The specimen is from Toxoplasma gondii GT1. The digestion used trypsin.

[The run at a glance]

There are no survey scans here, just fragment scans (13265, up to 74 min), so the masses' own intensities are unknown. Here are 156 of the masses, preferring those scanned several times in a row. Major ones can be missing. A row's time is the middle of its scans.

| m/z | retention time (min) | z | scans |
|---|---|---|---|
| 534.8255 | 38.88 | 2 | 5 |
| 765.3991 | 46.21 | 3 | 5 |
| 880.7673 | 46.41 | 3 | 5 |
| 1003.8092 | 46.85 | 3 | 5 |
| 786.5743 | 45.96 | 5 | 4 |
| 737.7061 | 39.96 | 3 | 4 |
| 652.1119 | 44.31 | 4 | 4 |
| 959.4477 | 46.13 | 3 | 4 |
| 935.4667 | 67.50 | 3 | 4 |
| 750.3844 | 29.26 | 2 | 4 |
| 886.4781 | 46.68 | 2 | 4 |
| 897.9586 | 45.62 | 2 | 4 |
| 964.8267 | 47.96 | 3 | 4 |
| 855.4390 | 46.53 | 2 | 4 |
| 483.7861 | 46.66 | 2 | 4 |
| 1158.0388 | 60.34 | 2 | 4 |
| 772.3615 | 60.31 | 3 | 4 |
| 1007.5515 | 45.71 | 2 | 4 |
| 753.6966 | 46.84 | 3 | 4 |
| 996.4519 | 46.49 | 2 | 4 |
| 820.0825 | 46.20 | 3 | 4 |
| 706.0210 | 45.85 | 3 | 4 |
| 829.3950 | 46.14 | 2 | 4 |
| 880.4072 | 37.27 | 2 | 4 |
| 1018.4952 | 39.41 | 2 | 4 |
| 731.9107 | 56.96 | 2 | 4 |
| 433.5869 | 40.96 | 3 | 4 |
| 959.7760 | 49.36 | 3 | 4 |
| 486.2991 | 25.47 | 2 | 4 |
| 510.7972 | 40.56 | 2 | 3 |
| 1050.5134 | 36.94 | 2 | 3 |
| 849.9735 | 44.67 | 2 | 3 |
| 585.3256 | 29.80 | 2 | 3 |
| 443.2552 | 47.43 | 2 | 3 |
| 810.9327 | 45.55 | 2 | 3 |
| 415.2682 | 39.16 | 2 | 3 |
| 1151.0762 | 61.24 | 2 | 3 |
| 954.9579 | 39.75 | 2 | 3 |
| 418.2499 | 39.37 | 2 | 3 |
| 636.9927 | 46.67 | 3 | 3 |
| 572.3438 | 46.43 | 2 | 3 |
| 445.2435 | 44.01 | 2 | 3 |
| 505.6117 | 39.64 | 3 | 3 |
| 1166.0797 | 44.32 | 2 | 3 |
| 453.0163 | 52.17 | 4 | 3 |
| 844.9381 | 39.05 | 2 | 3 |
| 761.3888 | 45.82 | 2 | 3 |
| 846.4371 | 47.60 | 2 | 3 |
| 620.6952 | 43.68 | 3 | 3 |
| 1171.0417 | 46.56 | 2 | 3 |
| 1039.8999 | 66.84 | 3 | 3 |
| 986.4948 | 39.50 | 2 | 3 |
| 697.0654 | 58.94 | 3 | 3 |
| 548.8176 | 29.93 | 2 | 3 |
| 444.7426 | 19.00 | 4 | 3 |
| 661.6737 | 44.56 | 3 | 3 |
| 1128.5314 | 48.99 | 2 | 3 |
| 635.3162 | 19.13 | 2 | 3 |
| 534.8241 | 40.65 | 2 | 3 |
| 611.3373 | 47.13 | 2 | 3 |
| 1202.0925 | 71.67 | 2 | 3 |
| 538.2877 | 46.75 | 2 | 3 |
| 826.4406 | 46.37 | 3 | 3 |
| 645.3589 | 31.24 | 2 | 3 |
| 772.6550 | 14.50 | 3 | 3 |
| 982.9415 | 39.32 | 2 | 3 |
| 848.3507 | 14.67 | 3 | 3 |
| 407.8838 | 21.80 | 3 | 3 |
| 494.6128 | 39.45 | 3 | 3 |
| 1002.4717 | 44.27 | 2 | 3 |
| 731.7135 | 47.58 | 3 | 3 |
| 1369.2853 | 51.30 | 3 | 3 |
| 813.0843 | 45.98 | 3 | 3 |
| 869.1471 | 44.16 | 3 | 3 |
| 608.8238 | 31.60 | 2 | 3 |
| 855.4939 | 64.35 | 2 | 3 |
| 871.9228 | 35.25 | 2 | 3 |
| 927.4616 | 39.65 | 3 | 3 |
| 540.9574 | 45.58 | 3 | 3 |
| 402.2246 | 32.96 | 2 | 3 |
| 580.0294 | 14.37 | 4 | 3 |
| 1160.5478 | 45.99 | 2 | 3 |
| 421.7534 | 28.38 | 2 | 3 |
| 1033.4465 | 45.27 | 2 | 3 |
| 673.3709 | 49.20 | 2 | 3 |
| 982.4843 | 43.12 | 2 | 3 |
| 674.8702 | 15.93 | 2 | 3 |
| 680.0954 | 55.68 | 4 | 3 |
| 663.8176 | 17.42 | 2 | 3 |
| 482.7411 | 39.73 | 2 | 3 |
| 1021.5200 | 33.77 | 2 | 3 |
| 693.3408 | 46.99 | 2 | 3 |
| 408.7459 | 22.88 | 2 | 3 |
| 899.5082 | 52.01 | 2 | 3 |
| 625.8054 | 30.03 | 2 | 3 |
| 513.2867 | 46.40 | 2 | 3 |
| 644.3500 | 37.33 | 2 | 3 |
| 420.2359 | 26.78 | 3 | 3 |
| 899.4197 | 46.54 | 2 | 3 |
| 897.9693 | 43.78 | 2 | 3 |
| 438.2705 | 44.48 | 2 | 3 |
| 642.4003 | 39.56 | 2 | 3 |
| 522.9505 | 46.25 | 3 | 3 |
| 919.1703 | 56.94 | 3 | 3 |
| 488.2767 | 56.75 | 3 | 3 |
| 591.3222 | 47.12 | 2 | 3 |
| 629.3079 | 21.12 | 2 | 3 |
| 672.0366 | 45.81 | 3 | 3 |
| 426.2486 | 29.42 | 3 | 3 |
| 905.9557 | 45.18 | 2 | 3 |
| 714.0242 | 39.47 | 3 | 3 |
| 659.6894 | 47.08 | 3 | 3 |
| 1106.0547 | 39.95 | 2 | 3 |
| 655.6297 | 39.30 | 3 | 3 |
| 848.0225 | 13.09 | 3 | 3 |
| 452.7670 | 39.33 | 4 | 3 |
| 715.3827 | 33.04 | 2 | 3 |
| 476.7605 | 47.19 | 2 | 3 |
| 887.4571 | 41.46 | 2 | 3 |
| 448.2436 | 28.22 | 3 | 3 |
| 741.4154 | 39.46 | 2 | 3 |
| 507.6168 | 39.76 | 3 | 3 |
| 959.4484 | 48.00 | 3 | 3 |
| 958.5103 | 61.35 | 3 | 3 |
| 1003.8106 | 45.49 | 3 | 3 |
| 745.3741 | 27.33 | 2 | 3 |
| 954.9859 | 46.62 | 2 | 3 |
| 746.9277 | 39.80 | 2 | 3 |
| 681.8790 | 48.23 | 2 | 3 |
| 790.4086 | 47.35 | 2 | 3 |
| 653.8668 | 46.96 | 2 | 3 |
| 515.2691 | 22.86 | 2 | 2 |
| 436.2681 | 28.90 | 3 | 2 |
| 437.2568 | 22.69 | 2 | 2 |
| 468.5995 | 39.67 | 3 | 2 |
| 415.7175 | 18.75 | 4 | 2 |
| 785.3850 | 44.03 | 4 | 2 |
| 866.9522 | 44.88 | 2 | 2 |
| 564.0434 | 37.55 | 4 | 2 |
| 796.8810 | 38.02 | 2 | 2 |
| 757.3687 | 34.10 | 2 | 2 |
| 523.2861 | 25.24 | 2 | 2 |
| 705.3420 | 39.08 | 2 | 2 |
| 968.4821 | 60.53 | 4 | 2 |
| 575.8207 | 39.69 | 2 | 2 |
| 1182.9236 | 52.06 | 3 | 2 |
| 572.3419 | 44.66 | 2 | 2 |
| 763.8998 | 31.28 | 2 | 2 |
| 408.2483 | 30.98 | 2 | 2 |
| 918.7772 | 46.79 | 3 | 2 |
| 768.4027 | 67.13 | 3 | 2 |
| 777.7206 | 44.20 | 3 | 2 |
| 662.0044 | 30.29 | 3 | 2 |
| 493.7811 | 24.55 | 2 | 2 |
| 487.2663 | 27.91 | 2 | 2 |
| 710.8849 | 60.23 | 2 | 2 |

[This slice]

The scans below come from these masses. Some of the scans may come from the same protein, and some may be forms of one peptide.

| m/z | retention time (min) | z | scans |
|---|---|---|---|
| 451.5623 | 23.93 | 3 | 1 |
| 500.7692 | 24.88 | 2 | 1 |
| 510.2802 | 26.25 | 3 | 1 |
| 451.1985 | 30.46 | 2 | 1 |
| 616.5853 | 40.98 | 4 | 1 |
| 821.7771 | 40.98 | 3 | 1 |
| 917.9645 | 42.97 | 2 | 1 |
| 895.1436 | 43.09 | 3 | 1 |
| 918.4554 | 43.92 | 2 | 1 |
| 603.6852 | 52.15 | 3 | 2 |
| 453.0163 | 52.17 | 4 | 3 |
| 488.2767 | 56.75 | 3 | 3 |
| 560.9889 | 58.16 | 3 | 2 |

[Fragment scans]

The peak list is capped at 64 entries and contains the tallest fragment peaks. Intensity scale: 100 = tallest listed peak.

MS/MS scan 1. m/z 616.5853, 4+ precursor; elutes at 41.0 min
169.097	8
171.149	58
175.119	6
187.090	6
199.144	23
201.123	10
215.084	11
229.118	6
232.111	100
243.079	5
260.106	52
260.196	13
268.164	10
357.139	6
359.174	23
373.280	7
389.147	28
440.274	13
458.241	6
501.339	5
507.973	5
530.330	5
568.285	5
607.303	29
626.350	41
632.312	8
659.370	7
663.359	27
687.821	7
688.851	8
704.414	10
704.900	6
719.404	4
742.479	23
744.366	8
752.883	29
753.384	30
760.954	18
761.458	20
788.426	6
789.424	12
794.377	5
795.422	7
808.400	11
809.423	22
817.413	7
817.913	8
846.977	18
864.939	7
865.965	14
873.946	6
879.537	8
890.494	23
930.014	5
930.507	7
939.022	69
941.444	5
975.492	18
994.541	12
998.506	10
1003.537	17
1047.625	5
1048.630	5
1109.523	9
Ranking:
* VVC[Carbamidomethyl]VEPSGDLGRFPAHGALQLLK - 99%
Protein: Pyrophosphate--fructose 6-phosphate 1-phosphotransferase (TGGT1_226960, A0A125YKV5)
Fragment matches: {"internal VC[Carbamidomethyl]-CO": 232.111, "y18++": 939.022, "a2+": 171.149, "internal VC[Carbamidomethyl]": 260.106, "y18+++": 626.350, "internal C[Carbamidomethyl]VE": 389.147, "y7+": 742.479, "b3+": 359.174, "y17++": 890.494, "b2+": 199.144, "y14++ iso1": 761.458, "y14++": 760.954, "y16++": 846.977, "y19++": 1003.537, "y8++": 440.274, "y2+": 260.196, "y19-H2O++": 994.541, "y13++": 704.414, "internal VE-CO": 201.123, "y8+": 879.537, "internal PA": 169.097, "y18-NH3++": 930.507, "y3+": 373.280, "internal VE": 229.118, "b4+": 458.241, "internal PSGD": 357.139, "y18-H2O++": 930.014, "y10+ iso1": 1048.630, "y10+": 1047.625, "y4+": 501.339}

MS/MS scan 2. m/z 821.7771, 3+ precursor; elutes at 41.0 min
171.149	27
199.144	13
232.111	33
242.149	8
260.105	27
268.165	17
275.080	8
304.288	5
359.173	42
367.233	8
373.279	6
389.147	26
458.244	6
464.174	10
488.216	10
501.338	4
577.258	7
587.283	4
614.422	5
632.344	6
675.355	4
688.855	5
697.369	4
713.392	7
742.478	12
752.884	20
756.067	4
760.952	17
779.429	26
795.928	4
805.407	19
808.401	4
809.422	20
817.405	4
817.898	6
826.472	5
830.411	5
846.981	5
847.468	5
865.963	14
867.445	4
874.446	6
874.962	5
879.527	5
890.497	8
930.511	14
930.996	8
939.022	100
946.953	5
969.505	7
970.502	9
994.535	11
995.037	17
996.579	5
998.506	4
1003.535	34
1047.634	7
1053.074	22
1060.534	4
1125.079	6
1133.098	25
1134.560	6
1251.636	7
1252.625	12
Same neutral mass as scan 1, at another charge and at about the same time. Shared peaks include scan 1's y7+, y8+, y10+, y14++, y16++, y17++, y18++ and y19++.
Ranking:
* VVC[Carbamidomethyl]VEPSGDLGRFPAHGALQLLK - 99%
Protein: Pyrophosphate--fructose 6-phosphate 1-phosphotransferase (TGGT1_226960, A0A125YKV5)
Fragment matches: {"y18++": 939.022, "b3+": 359.173, "y19++": 1003.535, "internal VC[Carbamidomethyl]-CO": 232.111, "a2+": 171.149, "internal VC[Carbamidomethyl]": 260.105, "internal C[Carbamidomethyl]VE": 389.147, "y21++": 1133.098, "y20++": 1053.074, "y14++": 760.952, "y19-NH3++": 995.037, "y18-NH3++": 930.511, "b2+": 199.144, "y7+": 742.478, "y19-H2O++": 994.535, "internal VC[Carbamidomethyl]VE": 488.216, "y17++": 890.497, "internal LQ": 242.149, "y10+": 1047.634, "y3+": 373.279, "b4+": 458.244, "y8+": 879.527, "y16++": 846.981, "y5+": 614.422, "y4+": 501.338, "b5+": 587.283}

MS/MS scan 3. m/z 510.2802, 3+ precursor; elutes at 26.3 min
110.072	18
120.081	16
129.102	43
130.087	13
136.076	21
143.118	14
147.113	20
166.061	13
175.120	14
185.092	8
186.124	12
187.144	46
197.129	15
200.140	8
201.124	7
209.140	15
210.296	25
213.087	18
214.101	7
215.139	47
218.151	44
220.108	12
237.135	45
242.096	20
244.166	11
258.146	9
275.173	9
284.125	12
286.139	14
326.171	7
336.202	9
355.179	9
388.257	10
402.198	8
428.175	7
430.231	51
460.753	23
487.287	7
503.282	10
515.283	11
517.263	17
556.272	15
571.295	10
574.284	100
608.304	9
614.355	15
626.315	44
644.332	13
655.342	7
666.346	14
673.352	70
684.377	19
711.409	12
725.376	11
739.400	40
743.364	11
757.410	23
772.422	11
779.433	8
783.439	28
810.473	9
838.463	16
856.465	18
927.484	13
Ranking:
* ELTGKDIVVGSPDAK - 99%
Protein: Pyrophosphate--fructose 6-phosphate 1-phosphotransferase (TGGT1_226960, A0A125YKV5)
Fragment matches: {"y6+": 574.284, "y7+": 673.352, "y4+": 430.231, "a2+": 215.139, "b6-H2O+": 626.315, "y2+": 218.151, "y1-H2O+": 129.102, "b7-H2O+": 739.400, "b7+": 757.410, "y1+": 147.113, "internal PD": 213.087, "y5+": 517.263, "b8-H2O+": 838.463, "y6-H2O+": 556.272, "b6+": 644.332, "y1-NH3+": 130.087, "internal PDA": 284.125, "internal GK": 186.124, "y8+": 772.422, "internal SP": 185.092, "internal TGKD": 402.198, "y2-H2O+": 200.140, "y2-NH3+": 201.124, "y7-H2O+": 655.342, "b3-H2O+": 326.171}

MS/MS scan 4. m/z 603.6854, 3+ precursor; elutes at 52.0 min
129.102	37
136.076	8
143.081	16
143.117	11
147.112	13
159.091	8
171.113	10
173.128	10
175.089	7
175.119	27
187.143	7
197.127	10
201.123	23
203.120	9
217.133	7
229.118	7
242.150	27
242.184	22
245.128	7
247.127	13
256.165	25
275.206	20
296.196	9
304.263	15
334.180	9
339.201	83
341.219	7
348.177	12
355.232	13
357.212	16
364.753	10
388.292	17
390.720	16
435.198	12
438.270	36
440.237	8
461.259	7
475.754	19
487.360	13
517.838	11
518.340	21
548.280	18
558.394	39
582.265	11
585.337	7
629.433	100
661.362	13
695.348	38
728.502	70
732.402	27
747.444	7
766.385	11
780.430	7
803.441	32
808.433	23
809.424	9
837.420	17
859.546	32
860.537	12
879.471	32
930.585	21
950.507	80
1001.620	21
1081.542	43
Ranking:
* FPAHELIAAMVAAVLKK - 99%
Protein: Pyrophosphate--fructose 6-phosphate 1-phosphotransferase (TGGT1_226960, A0A125YKV5)
Fragment matches: {"y6+": 629.433, "b9+": 950.507, "y7+": 728.502, "b10+": 1081.542, "y5+": 558.394, "b6+": 695.348, "y1-H2O+": 129.102, "y8+": 859.546, "b8+": 879.471, "internal VAA": 242.150, "internal IAA": 256.165, "b7+": 808.433, "internal LK": 242.184, "y10+": 1001.620, "y9+": 930.585, "y2+": 275.206, "b9++": 475.754, "internal PAHEL": 548.280, "y3+": 388.292, "internal AA": 143.081, "y4+": 487.360, "y1+": 147.112, "internal AAVL": 355.232, "internal PAHELI": 661.362, "internal PAHE": 435.198, "b6++": 348.177, "internal VA-CO": 143.117, "b5+": 582.265, "y7++": 364.753, "internal VA": 171.113, "b8++": 440.237, "internal VAAV": 341.219, "a2+": 217.133, "b2+": 245.128, "y14++": 747.444}

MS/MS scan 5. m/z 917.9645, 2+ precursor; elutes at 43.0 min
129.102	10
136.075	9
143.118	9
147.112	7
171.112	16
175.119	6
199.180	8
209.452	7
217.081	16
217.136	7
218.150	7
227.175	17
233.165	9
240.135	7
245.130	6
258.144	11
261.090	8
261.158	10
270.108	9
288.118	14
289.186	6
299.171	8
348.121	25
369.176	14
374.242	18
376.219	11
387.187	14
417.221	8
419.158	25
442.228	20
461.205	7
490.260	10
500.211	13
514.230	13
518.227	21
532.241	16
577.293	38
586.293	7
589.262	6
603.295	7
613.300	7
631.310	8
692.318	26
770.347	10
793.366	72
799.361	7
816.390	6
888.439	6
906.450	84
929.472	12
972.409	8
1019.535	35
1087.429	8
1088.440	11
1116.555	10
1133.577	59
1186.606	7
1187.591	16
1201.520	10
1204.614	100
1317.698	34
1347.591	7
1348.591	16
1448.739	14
Ranking:
* VASEMIANLLTDSNSAAK - 99%
Protein: Pyrophosphate--fructose 6-phosphate 1-phosphotransferase (TGGT1_226960, A0A125YKV5)
Fragment matches: {"y12+": 1204.614, "y9+": 906.450, "y8+": 793.366, "y11+": 1133.577, "y6+": 577.293, "y10+": 1019.535, "y13+": 1317.698, "y7+": 692.318, "internal SEM": 348.121, "internal ASEM": 419.158, "b5+": 518.227, "internal LL": 227.175, "internal SE": 217.081, "y12-NH3+": 1187.591, "b2+": 171.112, "b4+": 387.187, "internal ASE": 288.118, "b4-H2O+": 369.176, "y14+": 1448.739, "b9+": 929.472, "b3+": 258.144, "y4+": 376.219, "y1-H2O+": 129.102, "y5+": 490.260, "y11-NH3+": 1116.555, "a2+": 143.118, "internal ASE-H2O": 270.108, "internal LL-CO": 199.180, "internal IAN": 299.171, "b6+": 631.310, "internal EM": 261.090, "b3-H2O+": 240.135, "y12-H2O+": 1186.606, "y2+": 218.150, "y1+": 147.112, "b6-H2O+": 613.300, "internal MI-CO": 217.136, "b8-NH3+": 799.361, "internal SEMI": 461.205, "y9-H2O+": 888.439, "internal MI": 245.130, "y3+": 289.186, "b8+": 816.390}

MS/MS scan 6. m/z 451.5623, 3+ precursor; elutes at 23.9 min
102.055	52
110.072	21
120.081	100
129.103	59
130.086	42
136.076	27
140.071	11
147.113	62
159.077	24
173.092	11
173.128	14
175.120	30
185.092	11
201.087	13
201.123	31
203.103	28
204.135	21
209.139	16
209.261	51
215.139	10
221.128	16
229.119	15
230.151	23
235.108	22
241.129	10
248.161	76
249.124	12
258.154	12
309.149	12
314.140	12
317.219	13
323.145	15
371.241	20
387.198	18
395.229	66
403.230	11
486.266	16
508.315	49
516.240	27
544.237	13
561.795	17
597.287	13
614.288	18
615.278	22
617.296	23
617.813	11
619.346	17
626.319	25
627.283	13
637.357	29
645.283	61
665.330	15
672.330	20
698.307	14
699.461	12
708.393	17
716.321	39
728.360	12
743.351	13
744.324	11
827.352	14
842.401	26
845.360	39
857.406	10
Ranking:
* TEREEAELFTK - 99%
Protein: Pyrophosphate--fructose 6-phosphate 1-phosphotransferase (TGGT1_226960, A0A125YKV5)
Fragment matches: {"immonium F": 120.081, "y2+": 248.161, "y3+": 395.229, "y1+": 147.113, "b5+": 645.283, "y1-H2O+": 129.103, "immonium E": 102.055, "y4+": 508.315, "y1-NH3+": 130.086, "b6+": 716.321, "b7+": 845.360, "y5+": 637.357, "a2+": 203.103, "b4+": 516.240, "y10++": 626.319, "y2-H2O+": 230.151, "b3+": 387.198, "y6+": 708.393, "y9++": 561.795, "y5-H2O+": 619.346, "internal FT-CO": 221.128, "b5++": 323.145, "b6-H2O+": 698.307, "b7-H2O+": 827.352, "internal EREE": 544.237, "internal EA": 201.087, "internal FT": 249.124, "b5-H2O++": 314.140, "internal EA-CO": 173.092}

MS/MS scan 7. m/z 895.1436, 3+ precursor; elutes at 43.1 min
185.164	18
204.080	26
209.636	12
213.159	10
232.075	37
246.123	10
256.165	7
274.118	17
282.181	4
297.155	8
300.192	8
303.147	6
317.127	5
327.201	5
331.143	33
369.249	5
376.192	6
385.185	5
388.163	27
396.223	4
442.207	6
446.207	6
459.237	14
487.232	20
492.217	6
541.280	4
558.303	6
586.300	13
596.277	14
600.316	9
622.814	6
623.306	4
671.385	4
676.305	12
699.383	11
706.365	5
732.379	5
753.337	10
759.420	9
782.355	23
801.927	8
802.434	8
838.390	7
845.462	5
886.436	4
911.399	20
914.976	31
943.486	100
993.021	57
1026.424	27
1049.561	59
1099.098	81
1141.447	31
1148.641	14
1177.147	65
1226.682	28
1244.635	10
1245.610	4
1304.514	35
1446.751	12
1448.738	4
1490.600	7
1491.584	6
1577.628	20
Ranking:
* C[Carbamidomethyl]AVGVVLVGPERPGYANVLC[Carbamidomethyl]GLVQR - 99%
Protein: Pyrophosphate--fructose 6-phosphate 1-phosphotransferase (TGGT1_226960, A0A125YKV5)
Fragment matches: {"y17++": 943.486, "y20++": 1099.098, "y22++": 1177.147, "y19++": 1049.561, "y18++": 993.021, "b2+": 232.075, "b3+": 331.143, "y16++": 914.976, "y23++": 1226.682, "b4+": 388.163, "a2+": 204.080, "b5+": 487.232, "y21++": 1148.641, "a5+": 459.237, "b6+": 586.300, "y13+": 1446.751, "b7+": 699.383, "y14++ iso1": 802.434, "y14++": 801.927, "internal VGV": 256.165, "a3+": 303.147, "a6+": 558.303, "internal GVVL": 369.249, "y7+": 845.462, "internal NVL": 327.201, "y6+": 732.379, "a7+": 671.385}
Further peaks fit a co-eluting peptide: LVSWYDNEWGYSNR [z=2] - b2+ 213.159, b3+ 300.192, y3+ 376.192, y5+ 596.277, y6+ 782.355, y7+ 911.399

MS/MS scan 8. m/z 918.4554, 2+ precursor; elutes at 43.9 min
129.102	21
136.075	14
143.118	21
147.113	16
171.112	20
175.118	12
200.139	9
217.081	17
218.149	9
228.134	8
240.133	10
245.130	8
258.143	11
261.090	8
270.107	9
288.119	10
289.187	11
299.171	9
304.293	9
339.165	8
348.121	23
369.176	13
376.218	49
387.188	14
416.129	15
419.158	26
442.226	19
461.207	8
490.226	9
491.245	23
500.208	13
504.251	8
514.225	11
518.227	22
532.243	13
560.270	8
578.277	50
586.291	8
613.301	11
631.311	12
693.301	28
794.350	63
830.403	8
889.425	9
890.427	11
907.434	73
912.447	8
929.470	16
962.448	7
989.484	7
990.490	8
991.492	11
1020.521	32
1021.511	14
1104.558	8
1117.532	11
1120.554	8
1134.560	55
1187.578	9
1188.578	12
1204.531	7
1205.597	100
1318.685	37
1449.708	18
Relative to scan 5, the neutral mass is about 0.98 Da heavier. The peaks in common include scan 5's b4+, b5+, b6+, b9+, y1+, y2+, y3+ and y4+. Shifted by that mass: scan 5's y5+ to 491.245, y6+ to 578.277, y7+ to 693.301, y8+ to 794.350, y9+ to 907.434.
Ranking:
* VASEMIANLLTDSN[Deamidated]SAAK - 99%
Protein: Pyrophosphate--fructose 6-phosphate 1-phosphotransferase (TGGT1_226960, A0A125YKV5)
Fragment matches: {"y12+": 1205.597, "y9+": 907.434, "y8+": 794.350, "y11+": 1134.560, "y6+": 578.277, "y4+": 376.218, "y13+": 1318.685, "y10+": 1020.521, "y7+": 693.301, "internal ASEM": 419.158, "internal SEM": 348.121, "y5+": 491.245, "b5+": 518.227, "y1-H2O+": 129.102, "a2+": 143.118, "b2+": 171.112, "internal SE": 217.081, "y1+": 147.113, "b9+": 929.470, "b4+": 387.188, "b4-H2O+": 369.176, "b6+": 631.311, "y12-NH3+": 1188.578, "b3+": 258.143, "y3+": 289.187, "b6-H2O+": 613.301, "y11-NH3+": 1117.532, "internal ASE": 288.119, "b3-H2O+": 240.133, "internal IAN": 299.171, "y9-H2O+": 889.425, "y12-H2O+": 1187.578, "internal ASE-H2O": 270.107, "y2+": 218.149, "y2-H2O+": 200.139, "b9-NH3+": 912.447, "internal EM": 261.090, "y6-H2O+": 560.270, "internal NL": 228.134, "internal MI": 245.130, "internal SEMI": 461.207}

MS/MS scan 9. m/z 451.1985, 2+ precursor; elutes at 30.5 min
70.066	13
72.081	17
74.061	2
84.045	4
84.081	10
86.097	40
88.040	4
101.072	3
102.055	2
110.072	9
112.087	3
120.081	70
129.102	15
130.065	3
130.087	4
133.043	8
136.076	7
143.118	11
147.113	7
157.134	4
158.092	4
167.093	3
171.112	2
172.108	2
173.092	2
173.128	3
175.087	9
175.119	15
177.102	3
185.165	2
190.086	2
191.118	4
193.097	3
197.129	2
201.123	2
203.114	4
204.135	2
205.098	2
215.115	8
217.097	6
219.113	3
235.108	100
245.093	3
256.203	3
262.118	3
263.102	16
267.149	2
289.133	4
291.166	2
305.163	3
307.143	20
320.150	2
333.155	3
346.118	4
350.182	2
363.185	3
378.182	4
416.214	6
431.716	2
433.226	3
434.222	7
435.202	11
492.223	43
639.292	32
Ranking:
* DFFGGAC[Carbamidomethyl]K - 99%
Protein: Pyrophosphate--fructose 6-phosphate 1-phosphotransferase (TGGT1_226960, A0A125YKV5)
Fragment matches: {"a2+": 235.108, "immonium F": 120.081, "y5+": 492.223, "y6+": 639.292, "y2+": 307.143, "b2+": 263.102, "y1-H2O+": 129.102, "y4+": 435.202, "immonium K-NH3": 84.081, "immonium C(cam)": 133.043, "y1+": 147.113, "a1+": 88.040, "y1-NH3+": 130.087, "y3+": 378.182, "internal GGAC[Carbamidomethyl]": 346.118, "y2-H2O+": 289.133, "internal FGGA": 333.155, "internal FGG": 262.118, "b2-H2O+": 245.093, "internal FG-CO": 177.102, "internal FG": 205.098, "y6++": 320.150}

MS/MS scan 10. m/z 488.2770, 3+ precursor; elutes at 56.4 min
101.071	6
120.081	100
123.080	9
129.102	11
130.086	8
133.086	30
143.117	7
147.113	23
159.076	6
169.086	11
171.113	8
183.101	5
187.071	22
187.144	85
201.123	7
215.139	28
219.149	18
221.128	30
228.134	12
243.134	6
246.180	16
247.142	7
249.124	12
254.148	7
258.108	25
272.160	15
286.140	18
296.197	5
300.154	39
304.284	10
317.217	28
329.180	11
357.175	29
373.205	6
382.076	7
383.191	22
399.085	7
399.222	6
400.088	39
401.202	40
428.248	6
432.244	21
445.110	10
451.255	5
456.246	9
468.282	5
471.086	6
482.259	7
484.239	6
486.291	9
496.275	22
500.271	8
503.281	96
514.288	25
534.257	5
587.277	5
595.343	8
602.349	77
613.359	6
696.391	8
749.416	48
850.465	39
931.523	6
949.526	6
Ranking:
* TLGEIVTFVADAVK - 99%
Protein: Pyrophosphate--fructose 6-phosphate 1-phosphotransferase (TGGT1_226960, A0A125YKV5)
Fragment matches: {"immonium F": 120.081, "y5+": 503.281, "a2+": 187.144, "y6+": 602.349, "y7+": 749.416, "b4+": 401.202, "y8+": 850.465, "internal LGE": 300.154, "internal TF-CO": 221.128, "internal VADA": 357.175, "y3+": 317.217, "b2+": 215.139, "b5+": 514.288, "internal ADA": 258.108, "y1+": 147.113, "b5-H2O+": 496.275, "b4-H2O+": 383.191, "internal GE": 187.071, "y4+": 432.244, "internal VAD": 286.140, "internal FV-CO": 219.149, "y2+": 246.180, "b3+": 272.160, "internal TF": 249.124, "y1-H2O+": 129.102, "a5+": 486.291, "y1-NH3+": 130.086, "internal LG": 171.113, "b6-H2O+": 595.343, "b7-H2O+": 696.391, "internal FV": 247.142, "internal VT": 201.123, "internal LG-CO": 143.117, "b3-H2O+": 254.148, "y9+": 949.526, "a4+": 373.205, "internal GEIV": 399.222, "y9-H2O+": 931.523, "internal GE-CO": 159.076, "internal EI": 243.134, "b6+": 613.359}

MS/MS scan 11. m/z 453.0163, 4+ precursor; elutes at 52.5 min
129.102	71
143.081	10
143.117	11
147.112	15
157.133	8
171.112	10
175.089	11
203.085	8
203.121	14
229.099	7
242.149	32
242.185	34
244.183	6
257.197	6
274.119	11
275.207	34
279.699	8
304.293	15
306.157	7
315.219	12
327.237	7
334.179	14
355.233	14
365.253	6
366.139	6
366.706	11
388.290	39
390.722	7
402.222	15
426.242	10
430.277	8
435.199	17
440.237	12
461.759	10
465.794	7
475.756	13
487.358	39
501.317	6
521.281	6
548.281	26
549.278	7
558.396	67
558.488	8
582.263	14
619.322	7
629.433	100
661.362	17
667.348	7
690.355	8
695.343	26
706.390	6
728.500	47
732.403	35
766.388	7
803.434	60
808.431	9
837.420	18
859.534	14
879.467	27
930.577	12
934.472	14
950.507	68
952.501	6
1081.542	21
The same neutral mass as scan 4, at another charge. Recurring here: that scan's y2+, y3+, y4+, y5+, y6+, y7+, y8+ and y9+.
Ranking:
* FPAHELIAAMVAAVLKK - 99%
Protein: Pyrophosphate--fructose 6-phosphate 1-phosphotransferase (TGGT1_226960, A0A125YKV5)
Fragment matches: {"y6+": 629.433, "y1-H2O+": 129.102, "b9+": 950.507, "y5+": 558.396, "y7+": 728.500, "y3+": 388.290, "y4+": 487.358, "internal LK": 242.185, "y2+": 275.207, "internal VAA": 242.149, "b8+": 879.467, "internal PAHEL": 548.281, "b6+": 695.343, "b10+": 1081.542, "internal PAHE": 435.199, "internal PAHELI": 661.362, "y1+": 147.112, "y8+": 859.534, "b5+": 582.263, "internal AAVL": 355.233, "b9++": 475.756, "y6++": 315.219, "b8++": 440.237, "y9+": 930.577, "internal AM-CO": 175.089, "internal AAM": 274.119, "internal VA-CO": 143.117, "internal AA": 143.081, "internal VA": 171.112, "b7+": 808.431, "y8++": 430.277, "y5++": 279.699, "internal AM": 203.085, "internal PAH": 306.157, "y9++": 465.794, "y2-H2O+": 257.197, "y4++": 244.183, "y10++": 501.317}

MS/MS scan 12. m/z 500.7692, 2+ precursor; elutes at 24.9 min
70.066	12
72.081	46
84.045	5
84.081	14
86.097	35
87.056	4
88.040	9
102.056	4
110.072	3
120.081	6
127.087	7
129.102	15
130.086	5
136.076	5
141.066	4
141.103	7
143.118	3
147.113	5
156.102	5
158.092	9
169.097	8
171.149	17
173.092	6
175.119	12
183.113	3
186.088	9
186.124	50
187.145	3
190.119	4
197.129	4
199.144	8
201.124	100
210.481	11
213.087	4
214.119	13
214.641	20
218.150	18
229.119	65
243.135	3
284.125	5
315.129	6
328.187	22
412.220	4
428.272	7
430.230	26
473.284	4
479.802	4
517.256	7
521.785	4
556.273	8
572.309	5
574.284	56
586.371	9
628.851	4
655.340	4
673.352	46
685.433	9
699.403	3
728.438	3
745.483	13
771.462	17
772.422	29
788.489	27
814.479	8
Compared with scan 3, this peptide measures about 528.29 Da lighter. Recurring here: that scan's y1+, y2+, y4+, y6+, y7+ and y8+. Shifted by that mass: that scan's b7+ to 229.119 (b2+ here).
Ranking:
* DIVVGSPDAK - 99%
Protein: Pyrophosphate--fructose 6-phosphate 1-phosphotransferase (TGGT1_226960, A0A125YKV5)
Fragment matches: {"a2+": 201.124, "b2+": 229.119, "y6+": 574.284, "immonium V": 72.081, "y7+": 673.352, "immonium L/I": 86.097, "y8+": 772.422, "y4+": 430.230, "b3+": 328.187, "y2+": 218.150, "internal VV-CO": 171.149, "y1-H2O+": 129.102, "immonium K-NH3": 84.081, "immonium P": 70.066, "a1+": 88.040, "internal VV": 199.144, "y6-H2O+": 556.273, "internal PDA": 284.125, "y1+": 147.113, "y1-NH3+": 130.086, "internal PD": 213.087, "y4-H2O+": 412.220, "y7-H2O+": 655.340}

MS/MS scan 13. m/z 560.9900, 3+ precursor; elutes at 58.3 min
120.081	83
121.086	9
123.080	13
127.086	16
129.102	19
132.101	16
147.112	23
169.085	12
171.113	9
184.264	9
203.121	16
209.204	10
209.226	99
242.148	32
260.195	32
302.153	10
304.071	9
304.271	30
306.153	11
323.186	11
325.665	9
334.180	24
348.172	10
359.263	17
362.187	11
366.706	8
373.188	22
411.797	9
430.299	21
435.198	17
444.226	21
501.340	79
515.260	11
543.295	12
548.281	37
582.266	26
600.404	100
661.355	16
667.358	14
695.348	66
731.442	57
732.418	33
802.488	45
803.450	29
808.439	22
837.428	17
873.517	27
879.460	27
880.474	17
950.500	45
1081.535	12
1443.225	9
Against scan 4, the neutral mass is about 128.09 Da lighter. Shared peaks include scan 4's b5+, b6+, b6++, b7+, b8+, b9+, b10+ and y1+. Shifted by that mass: that scan's y4+ to 359.263 (y3+ here), y5+ to 430.299 (y4+ here), y6+ to 501.340 (y5+ here), y7+ to 600.404 (y6+ here), y9+ to 802.488 (y8+ here).
Ranking:
* FPAHELIAAMVAAVLK - 99%
Protein: Pyrophosphate--fructose 6-phosphate 1-phosphotransferase (TGGT1_226960, A0A125YKV5)
Fragment matches: {"y6+": 600.404, "immonium F": 120.081, "y5+": 501.340, "b6+": 695.348, "y7+": 731.442, "b9+": 950.500, "y8+": 802.488, "internal PAHEL": 548.281, "y2+": 260.195, "internal VAA": 242.148, "b8+": 879.460, "y9+": 873.517, "b5+": 582.266, "y1+": 147.112, "internal AAMV": 373.188, "b7+": 808.439, "y4+": 430.299, "y1-H2O+": 129.102, "internal PAHE": 435.198, "y3+": 359.263, "b10+": 1081.535, "internal PAH": 306.153, "b6++": 348.172, "internal AMV": 302.153, "internal VA": 171.113, "immonium F iso1": 121.086}

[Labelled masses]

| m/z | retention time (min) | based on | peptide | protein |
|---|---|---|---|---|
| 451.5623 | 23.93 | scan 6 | TEREEAELFTK | Pyrophosphate--fructose 6-phosphate 1-phosphotransferase (A0A125YKV5) |
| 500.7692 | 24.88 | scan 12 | DIVVGSPDAK | Pyrophosphate--fructose 6-phosphate 1-phosphotransferase (A0A125YKV5) |
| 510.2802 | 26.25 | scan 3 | ELTGKDIVVGSPDAK | Pyrophosphate--fructose 6-phosphate 1-phosphotransferase (A0A125YKV5) |
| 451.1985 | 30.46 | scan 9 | DFFGGAC[Carbamidomethyl]K | Pyrophosphate--fructose 6-phosphate 1-phosphotransferase (A0A125YKV5) |
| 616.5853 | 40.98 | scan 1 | VVC[Carbamidomethyl]VEPSGDLGRFPAHGALQLLK | Pyrophosphate--fructose 6-phosphate 1-phosphotransferase (A0A125YKV5) |
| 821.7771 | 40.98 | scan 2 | VVC[Carbamidomethyl]VEPSGDLGRFPAHGALQLLK | Pyrophosphate--fructose 6-phosphate 1-phosphotransferase (A0A125YKV5) |
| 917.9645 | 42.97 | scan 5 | VASEMIANLLTDSNSAAK | Pyrophosphate--fructose 6-phosphate 1-phosphotransferase (A0A125YKV5) |
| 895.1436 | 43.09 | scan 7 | C[Carbamidomethyl]AVGVVLVGPERPGYANVLC[Carbamidomethyl]GLVQR | Pyrophosphate--fructose 6-phosphate 1-phosphotransferase (A0A125YKV5) |
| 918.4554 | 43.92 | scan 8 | VASEMIANLLTDSN[Deamidated]SAAK | Pyrophosphate--fructose 6-phosphate 1-phosphotransferase (A0A125YKV5) |
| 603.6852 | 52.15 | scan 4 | FPAHELIAAMVAAVLKK | Pyrophosphate--fructose 6-phosphate 1-phosphotransferase (A0A125YKV5) |
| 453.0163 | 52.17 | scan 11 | FPAHELIAAMVAAVLKK | Pyrophosphate--fructose 6-phosphate 1-phosphotransferase (A0A125YKV5) |
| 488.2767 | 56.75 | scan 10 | TLGEIVTFVADAVK | Pyrophosphate--fructose 6-phosphate 1-phosphotransferase (A0A125YKV5) |
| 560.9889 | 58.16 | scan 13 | FPAHELIAAMVAAVLK | Pyrophosphate--fructose 6-phosphate 1-phosphotransferase (A0A125YKV5) |

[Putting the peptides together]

- Scans 1, 2, 3, 4, 5, 6, 7, 8, 9, 10, 11, 12 and 13: 10 peptides of Pyrophosphate--fructose 6-phosphate 1-phosphotransferase (TGGT1_226960, A0A125YKV5). These scans cover residues 657-664, 675-699, 744-754, 798-835, 862-879, 915-928 and 1026-1042 of its 1225 residues.